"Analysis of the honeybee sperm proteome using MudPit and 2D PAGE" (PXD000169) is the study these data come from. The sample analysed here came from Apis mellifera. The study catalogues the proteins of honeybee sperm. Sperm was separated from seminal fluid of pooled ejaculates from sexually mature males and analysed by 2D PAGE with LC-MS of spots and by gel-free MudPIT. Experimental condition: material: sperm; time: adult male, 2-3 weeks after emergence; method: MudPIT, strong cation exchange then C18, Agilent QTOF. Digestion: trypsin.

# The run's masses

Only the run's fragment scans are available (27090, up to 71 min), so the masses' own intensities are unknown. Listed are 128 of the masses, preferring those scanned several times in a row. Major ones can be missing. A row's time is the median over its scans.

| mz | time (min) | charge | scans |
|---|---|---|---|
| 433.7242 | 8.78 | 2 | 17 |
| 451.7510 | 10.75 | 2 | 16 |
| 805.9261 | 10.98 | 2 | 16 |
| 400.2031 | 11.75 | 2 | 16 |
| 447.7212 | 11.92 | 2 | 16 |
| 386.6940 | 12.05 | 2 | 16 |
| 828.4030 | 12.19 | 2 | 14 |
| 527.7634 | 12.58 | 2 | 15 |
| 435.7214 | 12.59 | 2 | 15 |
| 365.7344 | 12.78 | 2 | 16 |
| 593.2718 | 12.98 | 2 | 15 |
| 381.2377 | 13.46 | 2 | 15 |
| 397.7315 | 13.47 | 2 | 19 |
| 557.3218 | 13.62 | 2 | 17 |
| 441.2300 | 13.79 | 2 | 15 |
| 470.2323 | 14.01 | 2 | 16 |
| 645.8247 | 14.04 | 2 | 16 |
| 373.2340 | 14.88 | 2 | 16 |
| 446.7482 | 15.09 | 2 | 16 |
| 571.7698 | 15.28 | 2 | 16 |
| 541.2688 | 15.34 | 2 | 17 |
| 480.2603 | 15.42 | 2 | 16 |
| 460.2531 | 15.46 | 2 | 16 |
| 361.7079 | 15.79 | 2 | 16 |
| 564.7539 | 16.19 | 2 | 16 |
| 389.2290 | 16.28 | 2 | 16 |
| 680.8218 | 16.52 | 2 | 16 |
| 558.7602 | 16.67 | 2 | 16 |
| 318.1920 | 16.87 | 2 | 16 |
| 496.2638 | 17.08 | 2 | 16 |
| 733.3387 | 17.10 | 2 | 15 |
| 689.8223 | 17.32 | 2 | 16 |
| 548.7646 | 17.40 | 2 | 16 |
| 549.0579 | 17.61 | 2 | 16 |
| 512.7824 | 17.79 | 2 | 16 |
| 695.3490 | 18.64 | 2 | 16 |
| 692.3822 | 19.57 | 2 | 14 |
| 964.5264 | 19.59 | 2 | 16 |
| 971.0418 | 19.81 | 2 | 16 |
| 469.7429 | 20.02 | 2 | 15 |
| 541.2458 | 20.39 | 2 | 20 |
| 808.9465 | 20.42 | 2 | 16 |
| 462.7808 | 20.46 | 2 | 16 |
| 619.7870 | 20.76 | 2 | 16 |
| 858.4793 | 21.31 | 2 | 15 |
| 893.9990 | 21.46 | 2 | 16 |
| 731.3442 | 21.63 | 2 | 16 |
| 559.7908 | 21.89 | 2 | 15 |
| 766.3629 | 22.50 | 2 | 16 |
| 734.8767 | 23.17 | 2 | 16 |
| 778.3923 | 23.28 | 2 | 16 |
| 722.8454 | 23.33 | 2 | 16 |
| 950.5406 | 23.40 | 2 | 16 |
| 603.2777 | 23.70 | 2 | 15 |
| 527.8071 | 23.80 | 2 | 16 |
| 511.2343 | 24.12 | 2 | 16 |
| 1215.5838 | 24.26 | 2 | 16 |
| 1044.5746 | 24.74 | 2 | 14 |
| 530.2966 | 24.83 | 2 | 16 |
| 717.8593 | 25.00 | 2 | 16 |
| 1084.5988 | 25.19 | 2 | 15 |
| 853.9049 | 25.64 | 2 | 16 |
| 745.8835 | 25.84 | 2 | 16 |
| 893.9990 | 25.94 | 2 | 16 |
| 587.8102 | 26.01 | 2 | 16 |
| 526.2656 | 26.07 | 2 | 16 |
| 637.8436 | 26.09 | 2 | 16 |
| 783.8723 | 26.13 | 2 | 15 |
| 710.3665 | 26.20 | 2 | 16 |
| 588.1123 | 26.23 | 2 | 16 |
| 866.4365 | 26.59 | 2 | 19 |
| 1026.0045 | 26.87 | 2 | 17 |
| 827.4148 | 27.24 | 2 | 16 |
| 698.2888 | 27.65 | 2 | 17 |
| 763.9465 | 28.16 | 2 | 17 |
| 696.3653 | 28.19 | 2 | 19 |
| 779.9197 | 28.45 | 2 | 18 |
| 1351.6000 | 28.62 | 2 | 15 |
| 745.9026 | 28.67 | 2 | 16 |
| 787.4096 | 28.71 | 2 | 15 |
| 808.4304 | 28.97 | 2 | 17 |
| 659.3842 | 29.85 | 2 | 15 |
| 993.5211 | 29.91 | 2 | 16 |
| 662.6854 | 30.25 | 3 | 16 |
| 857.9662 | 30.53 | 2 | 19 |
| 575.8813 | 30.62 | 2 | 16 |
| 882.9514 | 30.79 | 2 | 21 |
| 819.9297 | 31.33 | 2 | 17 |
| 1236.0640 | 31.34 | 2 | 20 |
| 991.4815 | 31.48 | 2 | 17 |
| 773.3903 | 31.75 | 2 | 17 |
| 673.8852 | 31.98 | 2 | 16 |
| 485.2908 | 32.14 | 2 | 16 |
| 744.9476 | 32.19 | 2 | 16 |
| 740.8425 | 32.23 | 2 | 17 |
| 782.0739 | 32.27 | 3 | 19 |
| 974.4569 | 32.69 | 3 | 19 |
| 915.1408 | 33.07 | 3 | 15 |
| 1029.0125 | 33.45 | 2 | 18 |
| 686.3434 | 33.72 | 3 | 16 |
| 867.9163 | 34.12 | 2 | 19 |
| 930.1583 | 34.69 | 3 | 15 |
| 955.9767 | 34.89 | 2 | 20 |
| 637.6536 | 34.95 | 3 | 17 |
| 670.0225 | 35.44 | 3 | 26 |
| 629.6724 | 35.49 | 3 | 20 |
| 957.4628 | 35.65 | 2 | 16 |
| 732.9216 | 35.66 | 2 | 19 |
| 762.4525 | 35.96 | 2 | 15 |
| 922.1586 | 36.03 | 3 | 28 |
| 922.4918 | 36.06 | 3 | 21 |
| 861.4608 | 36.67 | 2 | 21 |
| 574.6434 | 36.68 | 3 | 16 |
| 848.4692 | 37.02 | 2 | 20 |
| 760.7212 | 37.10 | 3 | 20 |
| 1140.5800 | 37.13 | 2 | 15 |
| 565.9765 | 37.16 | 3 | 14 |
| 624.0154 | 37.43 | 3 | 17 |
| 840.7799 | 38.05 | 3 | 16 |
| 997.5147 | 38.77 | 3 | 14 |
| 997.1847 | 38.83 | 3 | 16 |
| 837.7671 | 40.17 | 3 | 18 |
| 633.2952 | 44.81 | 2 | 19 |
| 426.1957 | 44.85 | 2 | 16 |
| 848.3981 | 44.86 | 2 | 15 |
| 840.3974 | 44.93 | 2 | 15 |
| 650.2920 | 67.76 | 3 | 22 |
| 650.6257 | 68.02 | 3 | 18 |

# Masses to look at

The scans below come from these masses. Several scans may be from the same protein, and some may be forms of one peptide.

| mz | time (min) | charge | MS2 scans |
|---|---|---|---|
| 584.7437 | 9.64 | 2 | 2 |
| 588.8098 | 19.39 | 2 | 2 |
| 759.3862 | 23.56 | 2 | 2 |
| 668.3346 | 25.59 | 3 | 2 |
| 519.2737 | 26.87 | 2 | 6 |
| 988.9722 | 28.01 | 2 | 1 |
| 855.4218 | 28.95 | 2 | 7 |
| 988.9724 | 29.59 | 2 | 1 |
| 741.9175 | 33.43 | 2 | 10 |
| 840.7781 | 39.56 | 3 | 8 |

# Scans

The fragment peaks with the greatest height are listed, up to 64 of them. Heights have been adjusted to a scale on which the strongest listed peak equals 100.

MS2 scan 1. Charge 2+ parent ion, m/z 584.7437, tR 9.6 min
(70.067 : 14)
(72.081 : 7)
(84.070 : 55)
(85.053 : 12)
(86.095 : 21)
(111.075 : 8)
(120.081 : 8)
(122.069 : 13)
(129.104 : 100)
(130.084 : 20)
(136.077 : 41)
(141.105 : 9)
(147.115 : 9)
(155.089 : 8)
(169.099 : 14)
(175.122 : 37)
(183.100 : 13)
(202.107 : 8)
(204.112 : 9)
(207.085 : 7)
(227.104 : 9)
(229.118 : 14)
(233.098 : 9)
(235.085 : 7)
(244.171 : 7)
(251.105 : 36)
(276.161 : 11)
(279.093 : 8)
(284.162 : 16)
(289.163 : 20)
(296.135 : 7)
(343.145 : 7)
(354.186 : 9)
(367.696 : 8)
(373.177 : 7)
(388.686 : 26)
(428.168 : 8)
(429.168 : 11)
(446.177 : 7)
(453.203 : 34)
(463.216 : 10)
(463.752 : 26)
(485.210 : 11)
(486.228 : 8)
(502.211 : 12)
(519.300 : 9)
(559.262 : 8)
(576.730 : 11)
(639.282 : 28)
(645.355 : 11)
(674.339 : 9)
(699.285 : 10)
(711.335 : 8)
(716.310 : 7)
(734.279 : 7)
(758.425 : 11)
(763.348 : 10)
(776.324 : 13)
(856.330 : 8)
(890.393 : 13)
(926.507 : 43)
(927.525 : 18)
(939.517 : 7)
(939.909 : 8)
Marked peaks: y1 at 175.122, y3 at 453.203, y4 at 639.282, y5 at 776.324, y5^2 at 388.686, y6 at 890.393, b2 at 279.093, a2 at 251.105, imm Y at 136.077
Suggested sequence: DYNHWYDR
Confidence in the match: confident
Competing matches: nothing close

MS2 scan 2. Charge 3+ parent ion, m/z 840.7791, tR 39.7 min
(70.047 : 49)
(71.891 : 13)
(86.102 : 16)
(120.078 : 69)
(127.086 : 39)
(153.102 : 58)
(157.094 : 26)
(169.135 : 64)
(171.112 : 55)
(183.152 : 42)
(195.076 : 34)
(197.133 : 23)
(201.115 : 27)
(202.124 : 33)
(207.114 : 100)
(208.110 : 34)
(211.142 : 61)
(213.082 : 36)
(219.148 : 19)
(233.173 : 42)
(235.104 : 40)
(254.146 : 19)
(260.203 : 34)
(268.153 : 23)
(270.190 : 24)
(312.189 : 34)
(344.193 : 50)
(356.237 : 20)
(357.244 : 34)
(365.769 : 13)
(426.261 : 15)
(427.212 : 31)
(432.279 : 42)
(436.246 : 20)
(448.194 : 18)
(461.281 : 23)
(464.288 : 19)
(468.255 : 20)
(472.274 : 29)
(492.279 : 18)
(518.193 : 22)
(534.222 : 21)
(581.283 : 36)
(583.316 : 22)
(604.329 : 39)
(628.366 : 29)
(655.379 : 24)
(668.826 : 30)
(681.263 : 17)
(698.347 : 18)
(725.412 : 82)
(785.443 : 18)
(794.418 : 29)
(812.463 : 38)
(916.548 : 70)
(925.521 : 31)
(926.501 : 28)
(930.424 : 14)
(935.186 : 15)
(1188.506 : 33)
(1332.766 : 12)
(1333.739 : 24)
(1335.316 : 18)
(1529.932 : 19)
Marked peaks: y2 at 260.203, y3 at 357.244, y4 at 472.274, y6 at 628.366, y7 at 725.412, y8 at 812.463, y9 at 925.521, y12 at 1332.766, b2 at 235.104, b6 at 681.263, y8-H2O at 794.418, a2 at 207.114, int. PGV at 254.146, int. PIT at 312.189, int. PVF at 344.193, int. PITPVF at 655.379, imm F at 120.078
Suggested sequence: SFEETSPITPVFFILSPGVDPLK
Confidence in the match: fairly confident
Competing matches: nothing close

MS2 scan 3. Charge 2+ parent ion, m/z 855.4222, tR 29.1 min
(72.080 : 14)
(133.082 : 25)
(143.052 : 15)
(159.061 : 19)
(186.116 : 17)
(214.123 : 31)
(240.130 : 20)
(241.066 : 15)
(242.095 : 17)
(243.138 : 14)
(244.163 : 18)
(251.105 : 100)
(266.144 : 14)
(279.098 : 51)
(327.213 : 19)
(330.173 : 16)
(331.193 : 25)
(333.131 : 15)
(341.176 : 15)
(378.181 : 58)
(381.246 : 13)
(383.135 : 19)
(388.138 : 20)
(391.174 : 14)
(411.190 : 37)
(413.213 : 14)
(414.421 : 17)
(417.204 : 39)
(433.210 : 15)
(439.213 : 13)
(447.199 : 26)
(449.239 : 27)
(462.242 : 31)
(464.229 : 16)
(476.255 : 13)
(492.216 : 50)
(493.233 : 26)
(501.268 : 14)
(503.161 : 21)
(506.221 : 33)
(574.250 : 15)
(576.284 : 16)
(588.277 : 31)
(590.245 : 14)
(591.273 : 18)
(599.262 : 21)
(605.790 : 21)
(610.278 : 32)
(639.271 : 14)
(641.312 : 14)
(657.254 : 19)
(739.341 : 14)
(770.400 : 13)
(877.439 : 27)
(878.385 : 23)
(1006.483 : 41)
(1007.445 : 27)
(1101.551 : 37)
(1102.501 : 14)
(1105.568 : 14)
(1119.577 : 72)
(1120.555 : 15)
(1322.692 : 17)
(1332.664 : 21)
Marked peaks: y3 at 462.242, y4 at 576.284, y7 at 877.439, y7^2 at 439.213, y8 at 1006.483, y9 at 1119.577, y11 at 1332.664, b2 at 279.098, b3 at 378.181, b4 at 492.216, b5 at 591.273, y9-H2O at 1101.551, y9-NH3 at 1102.501, b5-NH3 at 574.250, a2 at 251.105, int. YVNV at 476.255, imm V at 72.080
Suggested sequence: DYVNVIETSLNEWK
Confidence in the match: confident
Competing matches: nothing close

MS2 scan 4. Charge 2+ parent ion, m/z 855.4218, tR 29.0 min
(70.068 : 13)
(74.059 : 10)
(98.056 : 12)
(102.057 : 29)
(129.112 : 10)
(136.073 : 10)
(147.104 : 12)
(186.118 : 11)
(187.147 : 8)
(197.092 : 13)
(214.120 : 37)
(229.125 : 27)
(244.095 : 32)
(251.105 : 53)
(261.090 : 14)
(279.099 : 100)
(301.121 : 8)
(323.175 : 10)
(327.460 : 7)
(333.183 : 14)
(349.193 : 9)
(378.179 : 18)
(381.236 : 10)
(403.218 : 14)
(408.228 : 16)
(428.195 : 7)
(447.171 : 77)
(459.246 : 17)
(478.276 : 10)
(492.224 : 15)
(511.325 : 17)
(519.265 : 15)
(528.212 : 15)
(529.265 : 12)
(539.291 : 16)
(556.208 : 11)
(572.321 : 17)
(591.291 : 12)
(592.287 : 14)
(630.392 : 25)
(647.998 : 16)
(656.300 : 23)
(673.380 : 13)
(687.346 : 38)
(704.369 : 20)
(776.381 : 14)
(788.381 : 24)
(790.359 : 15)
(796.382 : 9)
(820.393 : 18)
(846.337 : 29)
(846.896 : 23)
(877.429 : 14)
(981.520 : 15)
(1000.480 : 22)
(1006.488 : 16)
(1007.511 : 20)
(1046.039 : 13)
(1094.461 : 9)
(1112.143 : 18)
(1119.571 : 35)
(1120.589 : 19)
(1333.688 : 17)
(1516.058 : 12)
Same precursor as scan 3 and at about the same time. Recurring here: scan 3's b2, b3, b4, y7, y8 and y9.
Marked peaks: y2 at 333.183, y6 at 776.381, y7 at 877.429, y8 at 1006.488, y9 at 1119.571, b2 at 279.099, b3 at 378.179, b4 at 492.224, b5 at 591.291, b6 at 704.369, b2-H2O at 261.090, b6-NH3 at 687.346, a2 at 251.105, precursor-NH3^2 at 846.896, imm T at 74.059, imm E at 102.057, imm Y at 136.073, y9 M+1 at 1120.589
Suggested sequence: DYVNVIETSLNEWK
Confidence in the match: confident
Competing matches: nothing close

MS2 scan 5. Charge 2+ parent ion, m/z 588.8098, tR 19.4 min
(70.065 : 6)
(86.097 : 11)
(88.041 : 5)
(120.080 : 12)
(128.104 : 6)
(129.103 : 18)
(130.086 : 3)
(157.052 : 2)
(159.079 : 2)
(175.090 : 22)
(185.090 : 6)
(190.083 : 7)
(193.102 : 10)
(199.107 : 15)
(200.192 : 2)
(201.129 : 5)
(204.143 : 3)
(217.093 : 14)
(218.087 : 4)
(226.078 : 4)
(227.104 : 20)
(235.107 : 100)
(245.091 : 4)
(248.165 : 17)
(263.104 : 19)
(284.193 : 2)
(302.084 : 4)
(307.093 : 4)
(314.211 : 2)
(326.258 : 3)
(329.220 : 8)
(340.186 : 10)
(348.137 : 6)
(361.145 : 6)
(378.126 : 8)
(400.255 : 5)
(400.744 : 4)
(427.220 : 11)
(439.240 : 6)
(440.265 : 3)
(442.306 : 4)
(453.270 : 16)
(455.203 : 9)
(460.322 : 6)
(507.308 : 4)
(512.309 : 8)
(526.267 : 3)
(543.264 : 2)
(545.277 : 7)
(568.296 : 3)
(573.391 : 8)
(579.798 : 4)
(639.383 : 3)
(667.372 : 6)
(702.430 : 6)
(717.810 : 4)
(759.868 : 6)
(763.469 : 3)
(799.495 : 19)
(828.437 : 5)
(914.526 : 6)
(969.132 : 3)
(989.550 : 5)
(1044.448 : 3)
Marked peaks: y2 at 248.165, y4 at 460.322, y5 at 573.391, y6 at 702.430, y7 at 799.495, y7^2 at 400.255, y8 at 914.526, b2 at 263.104, b3 at 378.126, y1-H2O at 129.103, y1-NH3 at 130.086, y3-H2O at 329.220, y4-H2O at 442.306, b2-H2O at 245.091, a1 at 88.041, a2 at 235.107, precursor-H2O^2 at 579.798, int. PE-CO at 199.107, int. PE at 227.104, int. IVT at 314.211, int. PEI at 340.186, int. PEII at 453.270, imm P at 70.065, imm L/I at 86.097, imm F at 120.080
Suggested sequence: DFDPEIIVTK
Confidence in the match: confident
Competing matches: nothing close

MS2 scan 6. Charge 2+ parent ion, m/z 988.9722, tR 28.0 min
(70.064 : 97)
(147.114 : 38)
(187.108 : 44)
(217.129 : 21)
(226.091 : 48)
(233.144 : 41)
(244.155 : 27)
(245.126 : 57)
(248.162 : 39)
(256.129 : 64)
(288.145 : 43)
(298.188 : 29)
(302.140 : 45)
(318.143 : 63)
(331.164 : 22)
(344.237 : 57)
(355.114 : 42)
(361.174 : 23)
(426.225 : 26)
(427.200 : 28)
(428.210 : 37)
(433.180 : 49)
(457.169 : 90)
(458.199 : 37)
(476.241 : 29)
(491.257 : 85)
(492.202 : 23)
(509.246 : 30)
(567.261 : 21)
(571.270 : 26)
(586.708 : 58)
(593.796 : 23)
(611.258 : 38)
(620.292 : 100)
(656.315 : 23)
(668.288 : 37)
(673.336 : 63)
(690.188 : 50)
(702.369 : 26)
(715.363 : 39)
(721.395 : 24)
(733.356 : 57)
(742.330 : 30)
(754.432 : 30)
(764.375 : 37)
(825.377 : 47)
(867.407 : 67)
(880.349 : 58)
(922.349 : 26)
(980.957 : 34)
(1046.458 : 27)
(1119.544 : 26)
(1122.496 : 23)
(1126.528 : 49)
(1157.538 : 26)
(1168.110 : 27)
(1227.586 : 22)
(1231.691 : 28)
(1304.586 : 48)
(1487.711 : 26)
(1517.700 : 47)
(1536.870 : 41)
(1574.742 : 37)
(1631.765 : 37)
Marked peaks: y1 at 147.114, y2 at 248.162, y4 at 491.257, y5 at 620.292, y6 at 733.356, y9 at 1157.538, y10 at 1304.586, y11^2 at 702.369, y12 at 1517.700, y13 at 1574.742, y14 at 1631.765, b2 at 245.126, b7 at 673.336, y6-H2O at 715.363, b7-NH3 at 656.315, b11-NH3 at 1227.586, a2 at 217.129, int. PTG at 256.129, imm P at 70.064
Suggested sequence: FPTGGNVFNYFIENETK
Confidence in the match: confident
Competing matches: nothing close

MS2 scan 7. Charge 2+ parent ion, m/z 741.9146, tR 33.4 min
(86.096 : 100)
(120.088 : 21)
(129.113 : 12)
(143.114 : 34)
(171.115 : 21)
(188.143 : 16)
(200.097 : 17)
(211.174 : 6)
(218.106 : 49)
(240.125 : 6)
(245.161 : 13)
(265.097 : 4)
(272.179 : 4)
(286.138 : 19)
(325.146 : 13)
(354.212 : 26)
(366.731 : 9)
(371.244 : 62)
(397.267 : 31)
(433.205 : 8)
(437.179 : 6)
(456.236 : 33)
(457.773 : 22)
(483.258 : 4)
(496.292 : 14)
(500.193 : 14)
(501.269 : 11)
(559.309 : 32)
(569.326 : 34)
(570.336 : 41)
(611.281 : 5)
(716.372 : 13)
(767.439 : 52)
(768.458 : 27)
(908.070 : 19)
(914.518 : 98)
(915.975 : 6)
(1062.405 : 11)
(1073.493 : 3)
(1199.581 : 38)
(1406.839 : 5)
Marked peaks: y2 at 272.179, y3 at 371.244, y7 at 767.439, y8 at 914.518, y8^2 at 457.773, b2 at 171.115, b5 at 456.236, b6 at 569.326, b7 at 716.372, y3-NH3 at 354.212, a2 at 143.114, int. IGD at 286.138, imm L/I at 86.096, imm R at 129.113
Suggested sequence: GLIGDLFPALDVPR
Confidence in the match: leaning
Competing matches: nothing close

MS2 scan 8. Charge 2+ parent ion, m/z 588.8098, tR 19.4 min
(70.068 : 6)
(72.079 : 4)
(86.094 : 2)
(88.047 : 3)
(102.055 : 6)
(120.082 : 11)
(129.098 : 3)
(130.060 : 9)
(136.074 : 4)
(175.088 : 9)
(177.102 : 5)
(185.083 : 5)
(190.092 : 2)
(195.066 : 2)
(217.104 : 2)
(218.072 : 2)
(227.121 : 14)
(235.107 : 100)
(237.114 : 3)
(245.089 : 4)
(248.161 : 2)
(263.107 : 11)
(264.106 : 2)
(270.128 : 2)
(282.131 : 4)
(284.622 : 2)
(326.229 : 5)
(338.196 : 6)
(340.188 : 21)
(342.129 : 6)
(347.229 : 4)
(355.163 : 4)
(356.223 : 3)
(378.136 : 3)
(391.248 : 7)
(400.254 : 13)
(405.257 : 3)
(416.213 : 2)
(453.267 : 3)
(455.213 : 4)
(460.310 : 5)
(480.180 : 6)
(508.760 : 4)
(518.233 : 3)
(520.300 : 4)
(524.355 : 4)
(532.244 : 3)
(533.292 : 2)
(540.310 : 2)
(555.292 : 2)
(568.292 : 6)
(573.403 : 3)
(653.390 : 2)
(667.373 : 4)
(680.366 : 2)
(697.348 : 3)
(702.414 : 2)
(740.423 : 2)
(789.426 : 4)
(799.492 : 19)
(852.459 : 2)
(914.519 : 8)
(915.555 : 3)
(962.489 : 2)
The same precursor as scan 5 and at about the same time. The peaks in common include scan 5's b2, b3, y2, y5, y6, y7, y7^2 and y8.
Marked peaks: y2 at 248.161, y3 at 347.229, y4 at 460.310, y5 at 573.403, y6 at 702.414, y7 at 799.492, y7^2 at 400.254, y8 at 914.519, b2 at 263.107, b3 at 378.136, y7-H2O^2 at 391.248, b2-H2O at 245.089, a2 at 235.107, int. PEI at 340.188, int. DPE at 342.129, int. EII at 356.223, int. PEII at 453.267, int. DPEI at 455.213, int. PEIIVT at 653.390, imm P at 70.068, imm V at 72.079, imm L/I at 86.094, imm E at 102.055, imm F at 120.082, b2 M+1 at 264.106
Suggested sequence: DFDPEIIVTK
Confidence in the match: confident
Competing matches: nothing close

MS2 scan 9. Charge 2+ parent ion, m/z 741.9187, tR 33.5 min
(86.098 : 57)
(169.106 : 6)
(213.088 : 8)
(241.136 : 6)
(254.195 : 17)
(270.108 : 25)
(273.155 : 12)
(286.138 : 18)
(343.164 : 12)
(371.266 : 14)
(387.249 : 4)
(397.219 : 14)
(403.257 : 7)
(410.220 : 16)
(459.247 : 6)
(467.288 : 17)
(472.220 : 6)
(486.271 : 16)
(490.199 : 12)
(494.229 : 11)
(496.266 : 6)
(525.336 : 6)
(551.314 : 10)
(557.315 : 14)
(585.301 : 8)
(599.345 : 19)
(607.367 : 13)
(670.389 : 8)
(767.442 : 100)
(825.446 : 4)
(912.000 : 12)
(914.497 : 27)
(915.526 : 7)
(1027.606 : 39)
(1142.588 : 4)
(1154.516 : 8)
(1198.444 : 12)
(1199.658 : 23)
Marked peaks: y4 at 486.271, y5 at 599.345, y6 at 670.389, y7 at 767.442, y8 at 914.497, y9 at 1027.606, y10 at 1142.588, y11 at 1199.658, b6-H2O at 551.314, int. IGD at 286.138, imm L/I at 86.098
Suggested sequence: GLIGDLFPALDVPR
Confidence in the match: confident
Competing matches: nothing close

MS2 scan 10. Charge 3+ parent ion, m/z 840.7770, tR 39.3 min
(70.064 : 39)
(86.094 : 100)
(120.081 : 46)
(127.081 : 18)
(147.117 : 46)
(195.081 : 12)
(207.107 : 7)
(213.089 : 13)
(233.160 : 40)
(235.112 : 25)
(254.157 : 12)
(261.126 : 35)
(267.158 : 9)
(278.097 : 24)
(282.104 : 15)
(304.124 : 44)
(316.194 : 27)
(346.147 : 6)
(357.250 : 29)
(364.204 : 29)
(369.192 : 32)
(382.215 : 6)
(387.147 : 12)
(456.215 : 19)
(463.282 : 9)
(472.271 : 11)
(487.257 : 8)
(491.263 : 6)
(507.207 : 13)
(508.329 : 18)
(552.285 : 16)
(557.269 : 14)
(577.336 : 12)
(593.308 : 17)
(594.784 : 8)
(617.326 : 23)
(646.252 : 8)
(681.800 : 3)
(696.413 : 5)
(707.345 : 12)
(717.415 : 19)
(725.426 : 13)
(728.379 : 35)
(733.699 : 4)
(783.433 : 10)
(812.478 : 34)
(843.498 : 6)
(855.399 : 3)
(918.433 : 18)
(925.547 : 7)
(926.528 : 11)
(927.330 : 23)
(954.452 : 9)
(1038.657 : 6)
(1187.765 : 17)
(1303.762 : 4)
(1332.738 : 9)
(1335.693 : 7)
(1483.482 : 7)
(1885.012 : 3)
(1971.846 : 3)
Same precursor as scan 2 and at about the same time. The peaks in common include scan 2's y3, y4, y7, y8 and y12.
Marked peaks: y1 at 147.117, y3 at 357.250, y4 at 472.271, y7 at 725.426, y8 at 812.478, y9 at 925.547, y9^2 at 463.282, y10 at 1038.657, y12 at 1332.738, b2 at 235.112, b12 at 1335.693, b3-H2O at 346.147, a2 at 207.107, int. PGV at 254.157, int. PITPV at 508.329, imm P at 70.064, imm L/I at 86.094, imm F at 120.081
Suggested sequence: SFEETSPITPVFFILSPGVDPLK
Confidence in the match: fairly confident
Competing matches: nothing close

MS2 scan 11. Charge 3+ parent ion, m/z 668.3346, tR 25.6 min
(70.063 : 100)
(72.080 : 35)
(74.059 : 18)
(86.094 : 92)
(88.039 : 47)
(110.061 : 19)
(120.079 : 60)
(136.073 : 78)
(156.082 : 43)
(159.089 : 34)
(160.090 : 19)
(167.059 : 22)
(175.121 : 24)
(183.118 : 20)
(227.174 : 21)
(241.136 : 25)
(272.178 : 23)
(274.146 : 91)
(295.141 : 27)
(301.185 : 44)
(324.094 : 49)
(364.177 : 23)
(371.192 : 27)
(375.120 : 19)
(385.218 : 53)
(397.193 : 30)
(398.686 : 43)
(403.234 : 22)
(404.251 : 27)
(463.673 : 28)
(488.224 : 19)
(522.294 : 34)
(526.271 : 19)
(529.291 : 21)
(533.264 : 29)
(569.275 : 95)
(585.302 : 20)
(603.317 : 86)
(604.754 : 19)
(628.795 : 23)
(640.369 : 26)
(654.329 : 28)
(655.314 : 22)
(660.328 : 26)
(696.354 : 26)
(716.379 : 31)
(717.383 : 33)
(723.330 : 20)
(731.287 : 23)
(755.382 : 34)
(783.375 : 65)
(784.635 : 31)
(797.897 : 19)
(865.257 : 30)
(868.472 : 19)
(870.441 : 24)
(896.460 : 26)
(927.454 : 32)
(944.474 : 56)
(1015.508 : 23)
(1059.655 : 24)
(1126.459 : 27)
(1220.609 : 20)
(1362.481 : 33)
Marked peaks: y1 at 175.121, y3 at 403.234, y5 at 603.317, y6 at 716.379, y8 at 944.474, y10 at 1220.609, b3 at 371.192, b5 at 654.329, b6 at 783.375, b7 at 896.460, y3-H2O at 385.218, y5-H2O at 585.302, y8-NH3 at 927.454, a1 at 88.039, a6 at 755.382, a7 at 868.472, int. PWEL at 526.271, int. RPWE at 569.275, imm P at 70.063, imm V at 72.080, imm L/I at 86.094, imm Y at 136.073, imm W at 159.089
Suggested sequence: DVRPWELYNNIEAEVR
Confidence in the match: confident
Competing matches: nothing close

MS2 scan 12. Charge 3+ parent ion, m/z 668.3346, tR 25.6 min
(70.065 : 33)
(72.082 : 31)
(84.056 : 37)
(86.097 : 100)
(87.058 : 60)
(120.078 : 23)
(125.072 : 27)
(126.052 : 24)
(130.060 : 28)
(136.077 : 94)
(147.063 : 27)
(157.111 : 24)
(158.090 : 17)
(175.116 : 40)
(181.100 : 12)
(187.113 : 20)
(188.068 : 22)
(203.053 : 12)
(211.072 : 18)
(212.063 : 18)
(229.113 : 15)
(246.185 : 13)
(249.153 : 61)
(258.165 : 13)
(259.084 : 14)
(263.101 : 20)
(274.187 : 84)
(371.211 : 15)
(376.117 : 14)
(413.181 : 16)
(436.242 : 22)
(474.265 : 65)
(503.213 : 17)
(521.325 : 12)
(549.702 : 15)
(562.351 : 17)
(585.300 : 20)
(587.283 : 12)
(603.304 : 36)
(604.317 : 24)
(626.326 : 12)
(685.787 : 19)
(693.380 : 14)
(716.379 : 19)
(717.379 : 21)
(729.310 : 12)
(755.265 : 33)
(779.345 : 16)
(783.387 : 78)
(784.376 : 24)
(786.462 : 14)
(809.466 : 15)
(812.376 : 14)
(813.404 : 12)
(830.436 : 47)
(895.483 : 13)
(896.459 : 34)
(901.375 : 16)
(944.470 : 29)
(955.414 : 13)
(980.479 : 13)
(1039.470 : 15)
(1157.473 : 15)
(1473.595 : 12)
The same precursor as scan 11 and at about the same time. The peaks in common include scan 11's b6, b7, y1, y5, y6 and y8.
Marked peaks: y1 at 175.116, y2 at 274.187, y4 at 474.265, y5 at 603.304, y6 at 716.379, y7 at 830.436, y8 at 944.470, b3 at 371.211, b6 at 783.387, b7 at 896.459, b9^2 at 587.283, y1-H2O at 157.111, y1-NH3 at 158.090, y5-H2O at 585.300, y7-NH3 at 813.404, a2 at 187.113, int. EV at 229.113, int. PWE at 413.181, imm P at 70.065, imm V at 72.082, imm L/I at 86.097, imm Y at 136.077, y5 M+1 at 604.317
Suggested sequence: DVRPWELYNNIEAEVR
Confidence in the match: confident
Competing matches: nothing close

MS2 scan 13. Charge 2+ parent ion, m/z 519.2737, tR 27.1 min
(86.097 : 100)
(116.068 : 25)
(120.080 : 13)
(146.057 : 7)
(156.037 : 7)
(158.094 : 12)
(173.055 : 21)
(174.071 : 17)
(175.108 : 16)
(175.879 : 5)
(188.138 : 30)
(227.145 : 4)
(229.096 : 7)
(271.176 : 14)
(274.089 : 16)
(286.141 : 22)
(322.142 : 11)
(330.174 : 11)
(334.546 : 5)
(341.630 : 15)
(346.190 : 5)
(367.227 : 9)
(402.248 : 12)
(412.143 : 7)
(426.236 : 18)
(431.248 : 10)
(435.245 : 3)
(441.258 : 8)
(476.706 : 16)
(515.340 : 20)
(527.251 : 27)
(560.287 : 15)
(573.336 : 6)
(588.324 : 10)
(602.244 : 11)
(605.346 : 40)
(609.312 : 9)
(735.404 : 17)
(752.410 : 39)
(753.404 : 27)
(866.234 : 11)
Marked peaks: y5 at 605.346, y6 at 752.410, b2 at 173.055, b3 at 286.141, y1-NH3 at 158.094, y5-NH3 at 588.324, y6-NH3 at 735.404, imm L/I at 86.097, imm F at 120.080, y6 M+1 at 753.404
Suggested sequence: DGLFSVLMR
Confidence in the match: leaning
Competing matches: nothing close

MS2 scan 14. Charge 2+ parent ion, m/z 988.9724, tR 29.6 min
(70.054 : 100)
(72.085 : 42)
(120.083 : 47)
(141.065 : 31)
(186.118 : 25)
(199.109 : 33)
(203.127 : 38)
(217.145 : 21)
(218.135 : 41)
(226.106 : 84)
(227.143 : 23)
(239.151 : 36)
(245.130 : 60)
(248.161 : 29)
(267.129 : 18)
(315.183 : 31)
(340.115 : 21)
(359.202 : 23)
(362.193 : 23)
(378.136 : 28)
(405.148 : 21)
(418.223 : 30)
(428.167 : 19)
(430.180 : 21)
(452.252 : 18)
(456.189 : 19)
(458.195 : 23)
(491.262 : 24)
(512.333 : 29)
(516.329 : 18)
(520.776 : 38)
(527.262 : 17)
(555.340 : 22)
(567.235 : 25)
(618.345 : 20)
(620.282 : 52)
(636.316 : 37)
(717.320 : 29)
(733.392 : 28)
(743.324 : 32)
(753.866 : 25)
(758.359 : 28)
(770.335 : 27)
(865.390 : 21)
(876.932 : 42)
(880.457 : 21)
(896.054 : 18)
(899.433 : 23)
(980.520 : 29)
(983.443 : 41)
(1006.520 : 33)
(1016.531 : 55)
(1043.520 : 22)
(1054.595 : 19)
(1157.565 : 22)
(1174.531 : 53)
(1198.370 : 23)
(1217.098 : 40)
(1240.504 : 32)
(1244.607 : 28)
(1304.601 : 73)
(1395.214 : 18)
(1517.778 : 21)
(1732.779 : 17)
Same precursor as scan 6, but 2 min later. Recurring here: that scan's b2, y2, y4, y5 and y10.
Marked peaks: y2 at 248.161, y4 at 491.262, y5 at 620.282, y6 at 733.392, y7 at 880.457, y8 at 1043.520, y9 at 1157.565, y10 at 1304.601, y12 at 1517.778, y15 at 1732.779, b2 at 245.130, b11 at 1244.607, y3-H2O at 359.202, a2 at 217.145, imm V at 72.085, imm F at 120.083
Suggested sequence: FPTGGNVFNYFIENETK
Confidence in the match: confident
Competing matches: nothing close

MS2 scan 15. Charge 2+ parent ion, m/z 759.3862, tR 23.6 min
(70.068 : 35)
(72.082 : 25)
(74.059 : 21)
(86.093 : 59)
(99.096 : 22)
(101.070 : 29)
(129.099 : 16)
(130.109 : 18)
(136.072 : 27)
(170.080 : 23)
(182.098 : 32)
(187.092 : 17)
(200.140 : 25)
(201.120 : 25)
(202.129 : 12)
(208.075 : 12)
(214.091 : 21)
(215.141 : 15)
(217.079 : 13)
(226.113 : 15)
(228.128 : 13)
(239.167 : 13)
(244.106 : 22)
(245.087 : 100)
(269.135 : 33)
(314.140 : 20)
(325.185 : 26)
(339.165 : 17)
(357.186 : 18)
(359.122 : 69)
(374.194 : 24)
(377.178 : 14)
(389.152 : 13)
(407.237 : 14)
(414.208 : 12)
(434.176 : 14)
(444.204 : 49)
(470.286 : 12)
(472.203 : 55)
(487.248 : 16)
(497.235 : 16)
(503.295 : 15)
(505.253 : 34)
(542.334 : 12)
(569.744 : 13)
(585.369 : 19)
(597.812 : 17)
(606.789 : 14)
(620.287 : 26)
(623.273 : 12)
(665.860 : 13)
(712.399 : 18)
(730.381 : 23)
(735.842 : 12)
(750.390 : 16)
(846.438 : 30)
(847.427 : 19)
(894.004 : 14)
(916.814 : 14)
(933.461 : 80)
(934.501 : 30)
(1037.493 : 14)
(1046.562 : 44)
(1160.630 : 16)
Marked peaks: y3 at 377.178, y4 at 505.253, y5 at 620.287, y7 at 846.438, y8 at 933.461, y9 at 1046.562, b3 at 359.122, b4 at 472.203, y1-H2O at 129.099, y4-H2O at 487.248, a2 at 217.079, a4 at 444.204, precursor-H2O^2 at 750.390, imm L/I at 86.093, y7 M+1 at 847.427
Suggested sequence: DENLLSLIDKDDK
Confidence in the match: confident
Competing matches: nothing close

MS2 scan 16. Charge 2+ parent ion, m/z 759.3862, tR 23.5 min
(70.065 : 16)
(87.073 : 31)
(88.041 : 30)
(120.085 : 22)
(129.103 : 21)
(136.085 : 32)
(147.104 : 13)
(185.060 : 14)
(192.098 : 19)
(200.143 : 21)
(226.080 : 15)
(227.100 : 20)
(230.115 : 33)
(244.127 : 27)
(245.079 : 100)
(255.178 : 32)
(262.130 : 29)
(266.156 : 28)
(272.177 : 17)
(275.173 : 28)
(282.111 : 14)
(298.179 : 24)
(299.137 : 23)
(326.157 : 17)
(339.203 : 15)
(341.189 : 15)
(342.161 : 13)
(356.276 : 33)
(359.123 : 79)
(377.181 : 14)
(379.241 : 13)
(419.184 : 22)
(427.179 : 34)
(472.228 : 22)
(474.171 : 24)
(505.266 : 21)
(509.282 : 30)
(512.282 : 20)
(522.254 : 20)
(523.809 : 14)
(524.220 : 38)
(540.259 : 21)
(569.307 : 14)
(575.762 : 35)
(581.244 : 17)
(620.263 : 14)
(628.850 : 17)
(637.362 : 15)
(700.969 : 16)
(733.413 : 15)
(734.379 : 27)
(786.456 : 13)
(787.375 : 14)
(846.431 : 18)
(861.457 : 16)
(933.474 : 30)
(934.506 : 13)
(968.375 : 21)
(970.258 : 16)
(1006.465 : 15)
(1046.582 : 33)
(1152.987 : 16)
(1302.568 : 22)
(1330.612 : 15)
The same precursor as scan 15 and at about the same time. Shared peaks include that scan's b3, y3, y4, y7, y8 and y9.
Marked peaks: y2 at 262.130, y3 at 377.181, y4 at 505.266, y7 at 846.431, y8 at 933.474, y9 at 1046.582, y9^2 at 523.809, y11^2 at 637.362, b2 at 245.079, b3 at 359.123, y1-H2O at 129.103, y2-H2O at 244.127, y11-NH3^2 at 628.850, a1 at 88.041
Suggested sequence: DENLLSLIDKDDK
Confidence in the match: confident
Competing matches: nothing close

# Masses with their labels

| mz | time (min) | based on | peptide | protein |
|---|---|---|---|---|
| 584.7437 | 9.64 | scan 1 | DYNHWYDR | Dynein beta chain, ciliary (A0A7M7IJG5) |
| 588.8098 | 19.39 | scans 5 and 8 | DFDPEIIVTK | Dynein beta chain, ciliary (A0A7M7IJG5) |
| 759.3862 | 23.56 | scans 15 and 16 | DENLLSLIDKDDK | Dynein beta chain, ciliary (A0A7M7IJG5) |
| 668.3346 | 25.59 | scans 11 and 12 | DVRPWELYNNIEAEVR | Dynein beta chain, ciliary (A0A7M7IJG5) |
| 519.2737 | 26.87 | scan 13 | DGLFSVLMR (uncertain) | Dynein beta chain, ciliary (A0A7M7IJG5), if the peptide is right |
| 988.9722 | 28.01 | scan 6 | FPTGGNVFNYFIENETK | Dynein beta chain, ciliary (A0A7M7IJG5) |
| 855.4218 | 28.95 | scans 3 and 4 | DYVNVIETSLNEWK | Dynein beta chain, ciliary (A0A7M7IJG5) |
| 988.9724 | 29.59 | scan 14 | FPTGGNVFNYFIENETK | Dynein beta chain, ciliary (A0A7M7IJG5) |
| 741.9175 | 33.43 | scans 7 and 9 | GLIGDLFPALDVPR | Dynein beta chain, ciliary (A0A7M7IJG5) |
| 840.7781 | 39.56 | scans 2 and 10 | SFEETSPITPVFFILSPGVDPLK | Dynein beta chain, ciliary (A0A7M7IJG5) |

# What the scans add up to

- Scans 1, 2, 3, 4, 5, 6, 8, 9, 10, 11, 12, 14, 15 and 16: 8 peptides of Dynein beta chain, ciliary (LOC411894, A0A7M7IJG5). These scans cover residues 808-820, 1360-1373, 1402-1417, 2144-2157, 2462-2478, 2619-2626, 3300-3309 and 3940-3962 of its 4537 residues. Scans 7 and 13 may belong here too.